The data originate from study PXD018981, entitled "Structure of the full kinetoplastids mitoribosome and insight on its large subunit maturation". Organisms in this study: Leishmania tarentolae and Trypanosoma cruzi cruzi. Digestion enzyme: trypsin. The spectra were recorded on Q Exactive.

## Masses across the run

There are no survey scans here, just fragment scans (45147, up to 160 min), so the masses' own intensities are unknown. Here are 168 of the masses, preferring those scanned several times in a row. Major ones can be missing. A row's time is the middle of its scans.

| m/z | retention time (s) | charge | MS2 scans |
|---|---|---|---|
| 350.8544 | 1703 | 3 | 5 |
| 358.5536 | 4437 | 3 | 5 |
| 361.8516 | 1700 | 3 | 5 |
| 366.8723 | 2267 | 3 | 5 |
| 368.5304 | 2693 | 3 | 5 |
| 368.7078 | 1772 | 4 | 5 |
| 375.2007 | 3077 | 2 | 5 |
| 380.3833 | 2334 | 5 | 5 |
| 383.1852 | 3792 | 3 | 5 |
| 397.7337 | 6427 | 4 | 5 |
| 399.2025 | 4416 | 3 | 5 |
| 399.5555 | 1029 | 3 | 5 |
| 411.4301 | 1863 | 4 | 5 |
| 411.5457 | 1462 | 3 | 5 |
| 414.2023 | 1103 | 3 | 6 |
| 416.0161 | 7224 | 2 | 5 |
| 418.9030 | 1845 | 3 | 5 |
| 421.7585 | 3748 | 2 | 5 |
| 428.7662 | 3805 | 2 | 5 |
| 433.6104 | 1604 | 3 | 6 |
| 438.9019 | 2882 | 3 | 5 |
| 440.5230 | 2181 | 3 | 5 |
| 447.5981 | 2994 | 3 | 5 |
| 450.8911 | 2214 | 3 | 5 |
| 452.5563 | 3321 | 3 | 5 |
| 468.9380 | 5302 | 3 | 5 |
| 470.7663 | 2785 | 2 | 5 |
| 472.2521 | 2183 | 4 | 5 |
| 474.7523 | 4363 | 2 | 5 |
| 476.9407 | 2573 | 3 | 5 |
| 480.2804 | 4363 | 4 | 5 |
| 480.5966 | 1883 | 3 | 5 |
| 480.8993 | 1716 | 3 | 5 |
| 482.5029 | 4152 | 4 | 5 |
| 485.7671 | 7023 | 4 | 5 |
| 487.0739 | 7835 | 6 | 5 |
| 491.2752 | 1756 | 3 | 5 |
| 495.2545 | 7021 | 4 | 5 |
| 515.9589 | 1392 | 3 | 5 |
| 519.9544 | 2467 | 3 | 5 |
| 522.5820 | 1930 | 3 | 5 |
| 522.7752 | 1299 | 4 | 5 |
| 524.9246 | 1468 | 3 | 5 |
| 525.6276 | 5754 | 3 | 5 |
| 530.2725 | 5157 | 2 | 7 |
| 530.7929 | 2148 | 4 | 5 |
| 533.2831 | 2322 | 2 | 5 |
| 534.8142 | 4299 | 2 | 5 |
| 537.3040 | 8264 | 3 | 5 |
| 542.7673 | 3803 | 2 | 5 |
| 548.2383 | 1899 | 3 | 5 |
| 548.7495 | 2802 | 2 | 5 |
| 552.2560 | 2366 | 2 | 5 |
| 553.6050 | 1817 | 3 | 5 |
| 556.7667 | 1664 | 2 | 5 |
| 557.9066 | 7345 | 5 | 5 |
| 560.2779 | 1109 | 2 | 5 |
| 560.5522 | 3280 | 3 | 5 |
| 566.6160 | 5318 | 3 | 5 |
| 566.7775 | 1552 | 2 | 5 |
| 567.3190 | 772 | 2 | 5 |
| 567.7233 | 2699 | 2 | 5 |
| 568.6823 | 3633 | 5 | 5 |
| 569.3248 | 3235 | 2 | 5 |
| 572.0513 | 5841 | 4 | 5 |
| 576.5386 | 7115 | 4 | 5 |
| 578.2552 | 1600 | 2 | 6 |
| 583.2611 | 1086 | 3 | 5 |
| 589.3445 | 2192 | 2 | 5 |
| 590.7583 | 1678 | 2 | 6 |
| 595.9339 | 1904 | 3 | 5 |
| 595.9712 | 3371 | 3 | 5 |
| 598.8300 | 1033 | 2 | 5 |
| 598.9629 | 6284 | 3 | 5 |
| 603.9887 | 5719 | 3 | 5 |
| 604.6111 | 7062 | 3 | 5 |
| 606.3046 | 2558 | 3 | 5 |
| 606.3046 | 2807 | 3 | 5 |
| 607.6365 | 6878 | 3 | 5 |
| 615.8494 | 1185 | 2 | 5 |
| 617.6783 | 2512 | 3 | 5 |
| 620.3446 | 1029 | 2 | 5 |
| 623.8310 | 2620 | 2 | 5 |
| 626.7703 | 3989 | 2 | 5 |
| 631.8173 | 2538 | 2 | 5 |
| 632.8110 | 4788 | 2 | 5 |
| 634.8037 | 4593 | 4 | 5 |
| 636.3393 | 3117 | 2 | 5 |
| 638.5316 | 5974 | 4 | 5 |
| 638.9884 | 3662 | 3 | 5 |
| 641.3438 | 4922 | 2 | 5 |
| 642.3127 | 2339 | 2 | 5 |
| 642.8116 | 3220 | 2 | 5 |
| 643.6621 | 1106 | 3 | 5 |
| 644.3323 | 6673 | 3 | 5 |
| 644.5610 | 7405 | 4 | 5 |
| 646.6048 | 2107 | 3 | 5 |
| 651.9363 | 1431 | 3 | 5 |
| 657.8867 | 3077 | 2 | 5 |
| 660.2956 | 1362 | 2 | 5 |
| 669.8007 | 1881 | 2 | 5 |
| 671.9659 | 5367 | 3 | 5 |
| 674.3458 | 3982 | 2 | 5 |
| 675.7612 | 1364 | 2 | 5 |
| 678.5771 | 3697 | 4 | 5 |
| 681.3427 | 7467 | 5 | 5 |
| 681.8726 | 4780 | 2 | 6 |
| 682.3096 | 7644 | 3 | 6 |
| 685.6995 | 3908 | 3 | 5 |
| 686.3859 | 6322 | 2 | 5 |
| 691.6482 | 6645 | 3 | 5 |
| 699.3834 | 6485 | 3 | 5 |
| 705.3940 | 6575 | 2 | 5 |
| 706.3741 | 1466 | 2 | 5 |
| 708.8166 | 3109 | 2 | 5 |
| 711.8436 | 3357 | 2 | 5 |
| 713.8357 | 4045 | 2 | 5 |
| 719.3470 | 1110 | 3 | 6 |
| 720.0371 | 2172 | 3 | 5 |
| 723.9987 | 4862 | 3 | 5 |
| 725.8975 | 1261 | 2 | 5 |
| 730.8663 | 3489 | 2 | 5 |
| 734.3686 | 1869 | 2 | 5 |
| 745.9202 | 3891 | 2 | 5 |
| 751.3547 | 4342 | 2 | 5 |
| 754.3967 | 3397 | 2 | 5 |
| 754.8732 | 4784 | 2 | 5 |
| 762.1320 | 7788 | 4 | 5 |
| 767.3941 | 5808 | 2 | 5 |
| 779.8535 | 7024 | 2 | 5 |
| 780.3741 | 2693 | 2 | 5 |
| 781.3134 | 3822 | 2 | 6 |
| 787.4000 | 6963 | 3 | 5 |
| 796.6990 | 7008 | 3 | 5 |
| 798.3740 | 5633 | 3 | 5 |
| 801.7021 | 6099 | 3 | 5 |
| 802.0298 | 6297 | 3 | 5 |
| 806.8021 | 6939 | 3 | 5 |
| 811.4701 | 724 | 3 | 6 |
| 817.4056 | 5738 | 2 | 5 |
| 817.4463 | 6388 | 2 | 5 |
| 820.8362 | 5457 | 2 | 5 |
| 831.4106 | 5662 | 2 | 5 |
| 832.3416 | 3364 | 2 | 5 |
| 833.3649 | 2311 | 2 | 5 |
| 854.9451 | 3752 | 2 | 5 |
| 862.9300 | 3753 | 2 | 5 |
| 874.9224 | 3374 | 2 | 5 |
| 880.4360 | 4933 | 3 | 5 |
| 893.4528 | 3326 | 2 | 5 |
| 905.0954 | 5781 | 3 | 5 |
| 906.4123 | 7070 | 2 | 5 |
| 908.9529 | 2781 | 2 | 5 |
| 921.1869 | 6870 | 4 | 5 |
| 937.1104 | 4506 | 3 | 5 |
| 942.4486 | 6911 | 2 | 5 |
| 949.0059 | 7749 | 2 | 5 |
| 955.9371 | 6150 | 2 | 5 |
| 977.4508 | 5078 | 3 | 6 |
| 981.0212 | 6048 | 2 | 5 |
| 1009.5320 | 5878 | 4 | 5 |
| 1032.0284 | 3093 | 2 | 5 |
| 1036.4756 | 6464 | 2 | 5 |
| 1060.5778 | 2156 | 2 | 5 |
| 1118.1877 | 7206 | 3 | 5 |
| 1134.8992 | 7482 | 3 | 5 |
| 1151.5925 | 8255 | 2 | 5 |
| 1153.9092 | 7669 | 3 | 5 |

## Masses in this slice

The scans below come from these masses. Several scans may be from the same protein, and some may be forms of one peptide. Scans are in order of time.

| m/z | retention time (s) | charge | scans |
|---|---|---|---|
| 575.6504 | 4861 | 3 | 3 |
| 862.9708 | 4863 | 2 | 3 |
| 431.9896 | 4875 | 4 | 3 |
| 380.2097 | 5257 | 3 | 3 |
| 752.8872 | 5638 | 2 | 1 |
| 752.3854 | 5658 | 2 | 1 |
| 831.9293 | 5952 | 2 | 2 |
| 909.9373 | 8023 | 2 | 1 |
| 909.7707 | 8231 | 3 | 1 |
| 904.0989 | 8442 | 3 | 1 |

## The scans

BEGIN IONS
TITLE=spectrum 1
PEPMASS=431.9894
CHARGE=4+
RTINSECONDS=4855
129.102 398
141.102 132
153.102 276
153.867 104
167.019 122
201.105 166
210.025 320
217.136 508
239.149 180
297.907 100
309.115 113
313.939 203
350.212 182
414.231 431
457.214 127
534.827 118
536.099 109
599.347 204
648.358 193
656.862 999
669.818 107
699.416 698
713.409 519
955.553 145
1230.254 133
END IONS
Interpretation: APMIDELQKPLRGEK (fairly confident)
From: Putative mitochondrial RNA binding complex 1 subunit (C3747_12g297, A0A2V2XDL6, Trypanosoma cruzi)
Peak annotations: y_6+ = 699.416, y_6++ = 350.212, y_8+ = 955.553, y_9++ = 534.827, y_10++ = 599.347, y_11++ = 656.862, y_12++ = 713.409, y_14++++ = 414.231, y_1-H2O+ = 129.102, y_11-NH3++ = 648.358, a_2+ = 141.102

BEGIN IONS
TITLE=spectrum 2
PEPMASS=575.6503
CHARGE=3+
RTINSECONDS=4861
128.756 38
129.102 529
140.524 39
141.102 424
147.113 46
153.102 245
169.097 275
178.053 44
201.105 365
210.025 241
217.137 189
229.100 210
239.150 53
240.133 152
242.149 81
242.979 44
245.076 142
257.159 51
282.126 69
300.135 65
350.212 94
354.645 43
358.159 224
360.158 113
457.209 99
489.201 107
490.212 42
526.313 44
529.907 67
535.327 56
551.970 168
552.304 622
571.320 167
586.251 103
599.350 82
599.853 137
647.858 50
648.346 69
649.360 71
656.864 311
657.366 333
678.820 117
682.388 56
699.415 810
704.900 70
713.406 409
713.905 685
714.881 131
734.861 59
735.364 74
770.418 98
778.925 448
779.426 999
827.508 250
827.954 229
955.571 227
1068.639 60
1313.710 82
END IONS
Same neutral mass as scan 1, in a different charge state and at about the same time. The peaks in common include scan 1's y_6+, y_6++, y_8+, y_10++, y_11++ and y_12++.
Interpretation: APMIDELQKPLRGEK (confident)
From: Putative mitochondrial RNA binding complex 1 subunit (C3747_12g297, A0A2V2XDL6, Trypanosoma cruzi)
Peak annotations: y_1+ = 147.113, y_6+ = 699.415, y_6++ = 350.212, y_7+ = 827.508, y_8+ = 955.571, y_10++ = 599.350, y_11++ = 656.864, y_12++ = 713.406, y_13++ = 778.925, y_14+++ = 551.970, b_2+ = 169.097, b_3+ = 300.135, y_1-H2O+ = 129.102, y_6-NH3+ = 682.388, y_9-NH3++ = 526.313, y_11-H2O++ = 647.858, y_11-NH3++ = 648.346, y_13-NH3++ = 770.418, b_3-H2O+ = 282.126, a_2+ = 141.102, internal-IDE = 358.159, internal-MID = 360.158, internal-PMID = 457.209, internal-MIDE = 489.201, internal-PMIDE = 586.251, y_11++ isotope = 657.366, y_12++ isotope = 713.905

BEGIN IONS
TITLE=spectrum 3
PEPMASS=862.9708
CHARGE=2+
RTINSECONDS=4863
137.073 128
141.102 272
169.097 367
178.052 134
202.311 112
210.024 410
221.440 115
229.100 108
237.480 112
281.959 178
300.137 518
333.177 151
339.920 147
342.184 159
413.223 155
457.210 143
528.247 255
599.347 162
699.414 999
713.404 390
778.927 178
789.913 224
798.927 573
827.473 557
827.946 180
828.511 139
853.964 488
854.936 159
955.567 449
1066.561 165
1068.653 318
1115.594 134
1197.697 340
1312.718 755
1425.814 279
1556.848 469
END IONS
Same neutral mass as scan 1, in a different charge state and at about the same time. The peaks in common include scan 1's y_6+, y_8+, y_10++ and y_12++.
Interpretation: APMIDELQKPLRGEK (confident)
From: Putative mitochondrial RNA binding complex 1 subunit (C3747_12g297, A0A2V2XDL6, Trypanosoma cruzi)
Peak annotations: y_3+ = 333.177, y_6+ = 699.414, y_8+ = 955.567, y_9+ = 1068.653, y_10+ = 1197.697, y_10++ = 599.347, y_11+ = 1312.718, y_12+ = 1425.814, y_12++ = 713.404, y_13+ = 1556.848, y_13++ = 778.927, b_2+ = 169.097, b_3+ = 300.137, b_4+ = 413.223, b_5+ = 528.247, b_14++ = 789.913, a_2+ = 141.102, parent-H2O++ = 853.964, internal-PM = 229.100, internal-PMI = 342.184, internal-PMID = 457.210

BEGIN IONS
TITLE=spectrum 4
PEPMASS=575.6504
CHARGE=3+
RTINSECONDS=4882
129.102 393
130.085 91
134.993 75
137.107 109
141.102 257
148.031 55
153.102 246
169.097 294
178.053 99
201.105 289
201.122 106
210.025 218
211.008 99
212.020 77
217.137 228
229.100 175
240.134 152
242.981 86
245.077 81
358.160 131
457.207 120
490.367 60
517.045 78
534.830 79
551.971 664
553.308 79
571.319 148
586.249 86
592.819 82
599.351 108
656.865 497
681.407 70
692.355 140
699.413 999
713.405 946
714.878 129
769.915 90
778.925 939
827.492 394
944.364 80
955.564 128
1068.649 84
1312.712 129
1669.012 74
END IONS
Same precursor as scan 2 and at about the same time. Recurring here: scan 2's b_2+, y_6+, y_8+, y_10++, y_11++, y_12++, y_13++ and y_14+++.
Interpretation: APMIDELQKPLRGEK (confident)
From: Putative mitochondrial RNA binding complex 1 subunit (C3747_12g297, A0A2V2XDL6, Trypanosoma cruzi)
Peak annotations: y_6+ = 699.413, y_8+ = 955.564, y_9+ = 1068.649, y_9++ = 534.830, y_10++ = 599.351, y_11+ = 1312.712, y_11++ = 656.865, y_12++ = 713.405, y_13++ = 778.925, y_14+++ = 551.971, b_2+ = 169.097, y_1-H2O+ = 129.102, y_1-NH3+ = 130.085, y_6-H2O+ = 681.407, y_13-H2O++ = 769.915, a_2+ = 141.102, internal-PM-CO = 201.105, internal-PM = 229.100, internal-DE = 245.077, internal-IDE = 358.160, internal-PMID = 457.207, internal-PLRGE = 553.308, internal-PMIDE = 586.249

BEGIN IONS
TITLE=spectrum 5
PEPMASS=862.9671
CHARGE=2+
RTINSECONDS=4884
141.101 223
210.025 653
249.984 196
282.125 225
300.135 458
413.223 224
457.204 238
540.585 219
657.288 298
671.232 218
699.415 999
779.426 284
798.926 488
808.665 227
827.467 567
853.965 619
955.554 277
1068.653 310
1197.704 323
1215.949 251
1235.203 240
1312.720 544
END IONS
The same precursor as scan 3 and at about the same time. Recurring here: scan 3's b_3+, b_4+, y_6+, y_8+, y_9+, y_10+ and y_11+.
Interpretation: APMIDELQKPLRGEK (fairly confident)
From: Putative mitochondrial RNA binding complex 1 subunit (C3747_12g297, A0A2V2XDL6, Trypanosoma cruzi)
Peak annotations: y_6+ = 699.415, y_8+ = 955.554, y_9+ = 1068.653, y_10+ = 1197.704, y_11+ = 1312.720, y_14++ = 827.467, b_3+ = 300.135, b_4+ = 413.223, b_6+ = 657.288, b_3-H2O+ = 282.125, a_2+ = 141.101, parent-H2O++ = 853.965

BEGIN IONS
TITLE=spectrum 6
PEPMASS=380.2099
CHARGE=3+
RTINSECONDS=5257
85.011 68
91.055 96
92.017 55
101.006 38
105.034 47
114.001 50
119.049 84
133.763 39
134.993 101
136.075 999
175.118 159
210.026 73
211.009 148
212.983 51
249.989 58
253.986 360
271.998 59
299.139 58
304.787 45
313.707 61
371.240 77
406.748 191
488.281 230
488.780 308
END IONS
Interpretation: YYWRVPVR (confident)
From: Putative mitochondrial RNA binding complex 1 subunit (C3747_12g297, A0A2V2XDL6, Trypanosoma cruzi)
Peak annotations: y_1+ = 175.118, y_3+ = 371.240, y_5++ = 313.707, y_6++ = 406.748, y_7++ = 488.281, a_2+ = 299.139, Imm-Y = 136.075

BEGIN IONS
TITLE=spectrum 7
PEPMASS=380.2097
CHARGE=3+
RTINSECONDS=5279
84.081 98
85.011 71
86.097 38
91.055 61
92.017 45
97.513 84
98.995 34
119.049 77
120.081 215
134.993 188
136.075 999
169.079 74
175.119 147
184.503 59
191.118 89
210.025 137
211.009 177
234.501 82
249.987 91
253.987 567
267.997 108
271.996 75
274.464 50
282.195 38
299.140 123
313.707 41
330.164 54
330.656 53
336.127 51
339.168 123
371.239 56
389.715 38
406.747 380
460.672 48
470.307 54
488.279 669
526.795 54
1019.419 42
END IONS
Same precursor as scan 6 and at about the same time. Shared peaks include that scan's y_1+, y_3+, y_5++, y_6++ and y_7++.
Interpretation: YYWRVPVR (confident)
From: Putative mitochondrial RNA binding complex 1 subunit (C3747_12g297, A0A2V2XDL6, Trypanosoma cruzi)
Peak annotations: y_1+ = 175.119, y_3+ = 371.239, y_4+ = 470.307, y_5++ = 313.707, y_6++ = 406.747, y_7++ = 488.279, a_2+ = 299.140, Imm-Y = 136.075

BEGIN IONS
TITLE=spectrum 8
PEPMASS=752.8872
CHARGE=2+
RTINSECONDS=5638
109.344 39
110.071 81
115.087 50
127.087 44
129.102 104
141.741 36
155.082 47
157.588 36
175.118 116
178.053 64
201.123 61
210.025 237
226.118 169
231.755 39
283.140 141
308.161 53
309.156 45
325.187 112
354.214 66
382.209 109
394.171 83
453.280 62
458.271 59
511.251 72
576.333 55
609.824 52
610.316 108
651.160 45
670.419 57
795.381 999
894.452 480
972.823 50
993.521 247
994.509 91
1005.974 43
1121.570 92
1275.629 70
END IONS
Interpretation: VEGPQVVPTQYMR selected as M+1 (confident)
From: Putative mitochondrial RNA binding complex 1 subunit (C3747_12g297, A0A2V2XDL6, Trypanosoma cruzi)
Peak annotations: y_1+ = 175.118, y_6+ = 795.381, y_7+ = 894.452, y_8+ = 993.521, y_9+ = 1121.570, y_10++ = 609.824, y_11+ = 1275.629, b_5+ = 511.251, b_6+ = 610.316, a_2+ = 201.123, internal-GP-CO = 127.087, internal-GP = 155.082, internal-PQ = 226.118, internal-GPQ = 283.140, internal-PQV = 325.187, internal-GPQV = 382.209

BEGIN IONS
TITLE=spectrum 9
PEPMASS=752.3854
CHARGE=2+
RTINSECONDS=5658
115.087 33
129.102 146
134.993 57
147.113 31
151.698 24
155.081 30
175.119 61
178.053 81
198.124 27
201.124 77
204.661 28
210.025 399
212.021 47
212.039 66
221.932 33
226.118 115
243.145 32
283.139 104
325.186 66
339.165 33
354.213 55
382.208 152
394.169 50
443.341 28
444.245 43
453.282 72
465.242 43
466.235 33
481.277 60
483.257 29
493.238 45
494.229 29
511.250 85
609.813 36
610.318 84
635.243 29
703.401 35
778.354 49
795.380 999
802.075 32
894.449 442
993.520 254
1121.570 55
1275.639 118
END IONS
Interpretation: VEGPQVVPTQYMR (confident)
From: Putative mitochondrial RNA binding complex 1 subunit (C3747_12g297, A0A2V2XDL6, Trypanosoma cruzi)
Peak annotations: y_1+ = 175.119, y_6+ = 795.380, y_7+ = 894.449, y_8+ = 993.520, y_9+ = 1121.570, y_10++ = 609.813, y_11+ = 1275.639, b_5+ = 511.250, b_6+ = 610.318, y_6-NH3+ = 778.354, b_5-H2O+ = 493.238, b_5-NH3+ = 494.229, a_2+ = 201.124, a_5+ = 483.257, internal-GP = 155.081, internal-PQ-CO = 198.124, internal-PQ = 226.118, internal-GPQ = 283.139, internal-PQV = 325.186, internal-GPQV = 382.208

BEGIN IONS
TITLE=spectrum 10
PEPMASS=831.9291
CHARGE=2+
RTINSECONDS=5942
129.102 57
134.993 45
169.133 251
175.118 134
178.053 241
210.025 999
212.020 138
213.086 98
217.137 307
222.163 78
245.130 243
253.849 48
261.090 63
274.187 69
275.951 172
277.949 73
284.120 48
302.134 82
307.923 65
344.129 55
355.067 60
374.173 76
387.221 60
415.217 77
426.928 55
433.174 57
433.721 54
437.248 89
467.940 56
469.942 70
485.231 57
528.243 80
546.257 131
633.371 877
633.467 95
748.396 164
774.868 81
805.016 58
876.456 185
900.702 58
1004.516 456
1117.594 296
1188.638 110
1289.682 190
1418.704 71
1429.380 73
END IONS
Interpretation: LMETAIQQDPVYVR (confident)
From: Putative mitochondrial RNA binding complex 1 subunit (C3747_12g297, A0A2V2XDL6, Trypanosoma cruzi)
Peak annotations: y_1+ = 175.118, y_2+ = 274.187, y_3+ = 437.248, y_5+ = 633.371, y_6+ = 748.396, y_7+ = 876.456, y_8+ = 1004.516, y_9+ = 1117.594, y_10+ = 1188.638, y_11+ = 1289.682, b_2+ = 245.130, b_3+ = 374.173, b_5+ = 546.257, b_5-H2O+ = 528.243, a_2+ = 217.137, internal-DP = 213.086, internal-ME = 261.090, internal-ETA = 302.134, internal-ETAI = 415.217, internal-META = 433.174, internal-IQQD = 485.231

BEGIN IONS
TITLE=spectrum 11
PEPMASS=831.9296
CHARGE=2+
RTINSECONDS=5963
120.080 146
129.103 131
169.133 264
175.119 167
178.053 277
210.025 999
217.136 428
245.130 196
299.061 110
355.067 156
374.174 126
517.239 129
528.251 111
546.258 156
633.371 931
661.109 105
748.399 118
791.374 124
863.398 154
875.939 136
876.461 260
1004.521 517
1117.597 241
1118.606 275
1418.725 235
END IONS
The same precursor as scan 10 and at about the same time. Recurring here: scan 10's b_3+, b_5+, y_1+, y_5+, y_6+, y_7+, y_8+ and y_9+.
Interpretation: LMETAIQQDPVYVR (confident)
From: Putative mitochondrial RNA binding complex 1 subunit (C3747_12g297, A0A2V2XDL6, Trypanosoma cruzi)
Peak annotations: y_1+ = 175.119, y_5+ = 633.371, y_6+ = 748.399, y_7+ = 876.461, y_8+ = 1004.521, y_9+ = 1117.597, y_12+ = 1418.725, b_2+ = 245.130, b_3+ = 374.174, b_5+ = 546.258, b_5-H2O+ = 528.251, a_2+ = 217.136, y_9+ isotope = 1118.606

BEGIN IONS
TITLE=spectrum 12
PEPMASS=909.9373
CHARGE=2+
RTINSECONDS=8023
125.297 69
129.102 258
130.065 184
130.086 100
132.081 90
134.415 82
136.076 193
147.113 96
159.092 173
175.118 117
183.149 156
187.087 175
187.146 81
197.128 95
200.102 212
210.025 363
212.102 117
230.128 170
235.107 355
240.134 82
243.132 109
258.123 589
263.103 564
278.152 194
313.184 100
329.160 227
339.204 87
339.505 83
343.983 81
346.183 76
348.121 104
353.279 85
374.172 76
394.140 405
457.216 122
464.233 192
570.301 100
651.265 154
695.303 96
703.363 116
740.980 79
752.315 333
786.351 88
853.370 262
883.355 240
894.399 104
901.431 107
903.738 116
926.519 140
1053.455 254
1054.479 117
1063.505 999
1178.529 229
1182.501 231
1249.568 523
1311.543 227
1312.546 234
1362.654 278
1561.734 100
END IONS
Interpretation: AWAQLADPITGC[+57.0215]AWMK (confident)
From: Putative mitochondrial RNA binding complex 1 subunit (C3747_12g297, A0A2V2XDL6, Trypanosoma cruzi)
Peak annotations: y_1+ = 147.113, y_2+ = 278.152, y_3+ = 464.233, y_5+ = 695.303, y_6+ = 752.315, y_7+ = 853.370, y_9+ = 1063.505, y_10+ = 1178.529, y_11+ = 1249.568, y_12+ = 1362.654, y_14+ = 1561.734, b_2+ = 258.123, b_3+ = 329.160, b_4+ = 457.216, b_5+ = 570.301, y_1-H2O+ = 129.102, y_1-NH3+ = 130.086, a_2+ = 230.128, parent-NH3++ = 901.431, internal-AQ = 200.102, internal-AQL = 313.184, Imm-W = 159.092

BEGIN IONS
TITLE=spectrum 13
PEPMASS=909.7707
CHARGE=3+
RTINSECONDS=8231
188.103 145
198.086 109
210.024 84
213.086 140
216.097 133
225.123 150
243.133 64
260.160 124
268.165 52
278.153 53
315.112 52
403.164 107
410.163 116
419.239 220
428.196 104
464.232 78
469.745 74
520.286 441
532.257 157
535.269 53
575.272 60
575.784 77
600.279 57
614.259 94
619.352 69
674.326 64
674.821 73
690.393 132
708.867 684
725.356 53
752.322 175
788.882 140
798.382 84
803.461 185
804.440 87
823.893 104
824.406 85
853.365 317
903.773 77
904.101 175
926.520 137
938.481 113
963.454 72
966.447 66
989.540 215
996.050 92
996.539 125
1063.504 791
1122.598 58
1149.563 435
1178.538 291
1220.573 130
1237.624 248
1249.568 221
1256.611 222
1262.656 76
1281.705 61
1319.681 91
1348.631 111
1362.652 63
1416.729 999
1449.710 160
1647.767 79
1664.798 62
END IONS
Relative to scan 12, the neutral mass is about 908.43 Da heavier. Recurring here: that scan's y_2+, y_3+, y_6+, y_7+, y_9+, y_10+, y_11+ and y_12+.
Interpretation: QSPDPIDRAWAQLADPITGC[+57.0215]AWMK (fairly confident)
From: Putative mitochondrial RNA binding complex 1 subunit (C3747_12g297, A0A2V2XDL6, Trypanosoma cruzi)
Peak annotations: y_2+ = 278.153, y_3+ = 464.232, y_4+ = 535.269, y_6+ = 752.322, y_7+ = 853.365, y_8+ = 966.447, y_9+ = 1063.504, y_9++ = 532.257, y_10+ = 1178.538, y_11+ = 1249.568, y_12+ = 1362.652, y_22++ = 1256.611, b_2+ = 216.097, b_15+ = 1664.798, b_2-H2O+ = 198.086, b_4-H2O+ = 410.163, b_9-NH3+ = 963.454, b_10-NH3++ = 575.272, b_11-NH3+ = 1220.573, b_12-NH3+ = 1348.631, b_12-H2O++ = 674.326, b_12-NH3++ = 674.821, b_15-NH3+ = 1647.767, b_15-H2O++ = 823.893, a_2+ = 188.103, parent-H2O+++ = 903.773, parent-NH3+++ = 904.101, internal-PD = 213.086, internal-PITGC[+57.0215]A = 600.279

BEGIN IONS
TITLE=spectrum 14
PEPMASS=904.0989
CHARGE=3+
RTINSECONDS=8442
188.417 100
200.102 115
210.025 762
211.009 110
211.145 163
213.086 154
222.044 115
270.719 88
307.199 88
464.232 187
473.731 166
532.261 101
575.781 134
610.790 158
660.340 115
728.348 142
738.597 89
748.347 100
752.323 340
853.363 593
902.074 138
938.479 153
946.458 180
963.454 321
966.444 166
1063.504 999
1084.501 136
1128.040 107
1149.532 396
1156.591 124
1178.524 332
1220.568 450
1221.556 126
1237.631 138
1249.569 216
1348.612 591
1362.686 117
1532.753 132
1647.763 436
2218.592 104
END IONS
Compared with scan 13, this peptide measures about 17.02 Da lighter. Shared peaks include that scan's y_3+, y_6+, y_7+, y_8+, y_9+, y_9++, y_10+ and y_11+. Moved by the same mass: scan 13's b_15+ to 1647.763.
Interpretation: [-17.0265]-QSPDPIDRAWAQLADPITGC[+57.0215]AWMK (fairly confident)
From: Putative mitochondrial RNA binding complex 1 subunit (C3747_12g297, A0A2V2XDL6, Trypanosoma cruzi)
Peak annotations: y_3+ = 464.232, y_6+ = 752.323, y_7+ = 853.363, y_8+ = 966.444, y_9+ = 1063.504, y_9++ = 532.261, y_10+ = 1178.524, y_11+ = 1249.569, b_9+ = 963.454, b_10+ = 1149.532, b_11+ = 1220.568, b_11++ = 610.790, b_12+ = 1348.612, b_14+ = 1532.753, b_15+ = 1647.763, internal-AQ = 200.102, internal-PI = 211.145, internal-PD = 213.086

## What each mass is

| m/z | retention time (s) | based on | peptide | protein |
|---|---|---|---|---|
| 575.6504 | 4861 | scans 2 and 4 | APMIDELQKPLRGEK | Putative mitochondrial RNA binding complex 1 subunit (A0A2V2XDL6) |
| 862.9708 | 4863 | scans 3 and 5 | APMIDELQKPLRGEK | Putative mitochondrial RNA binding complex 1 subunit (A0A2V2XDL6) |
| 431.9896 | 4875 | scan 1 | APMIDELQKPLRGEK | Putative mitochondrial RNA binding complex 1 subunit (A0A2V2XDL6) |
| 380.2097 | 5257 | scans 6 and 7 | YYWRVPVR | Putative mitochondrial RNA binding complex 1 subunit (A0A2V2XDL6) |
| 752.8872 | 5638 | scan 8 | VEGPQVVPTQYMR selected as M+1 | Putative mitochondrial RNA binding complex 1 subunit (A0A2V2XDL6) |
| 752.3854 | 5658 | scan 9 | VEGPQVVPTQYMR | Putative mitochondrial RNA binding complex 1 subunit (A0A2V2XDL6) |
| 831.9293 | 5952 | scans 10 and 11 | LMETAIQQDPVYVR | Putative mitochondrial RNA binding complex 1 subunit (A0A2V2XDL6) |
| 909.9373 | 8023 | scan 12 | AWAQLADPITGC[+57.0215]AWMK | Putative mitochondrial RNA binding complex 1 subunit (A0A2V2XDL6) |
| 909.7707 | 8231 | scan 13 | QSPDPIDRAWAQLADPITGC[+57.0215]AWMK | Putative mitochondrial RNA binding complex 1 subunit (A0A2V2XDL6) |
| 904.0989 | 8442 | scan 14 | [-17.0265]-QSPDPIDRAWAQLADPITGC[+57.0215]AWMK | Putative mitochondrial RNA binding complex 1 subunit (A0A2V2XDL6) |

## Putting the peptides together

- Scans 1, 2, 3, 4, 5, 6, 7, 8, 9, 10, 11, 12, 13 and 14: 6 peptides of Putative mitochondrial RNA binding complex 1 subunit (C3747_12g297, A0A2V2XDL6, Trypanosoma cruzi). These scans cover residues 177-190, 272-279, 291-303 and 312-350 of its 389 residues.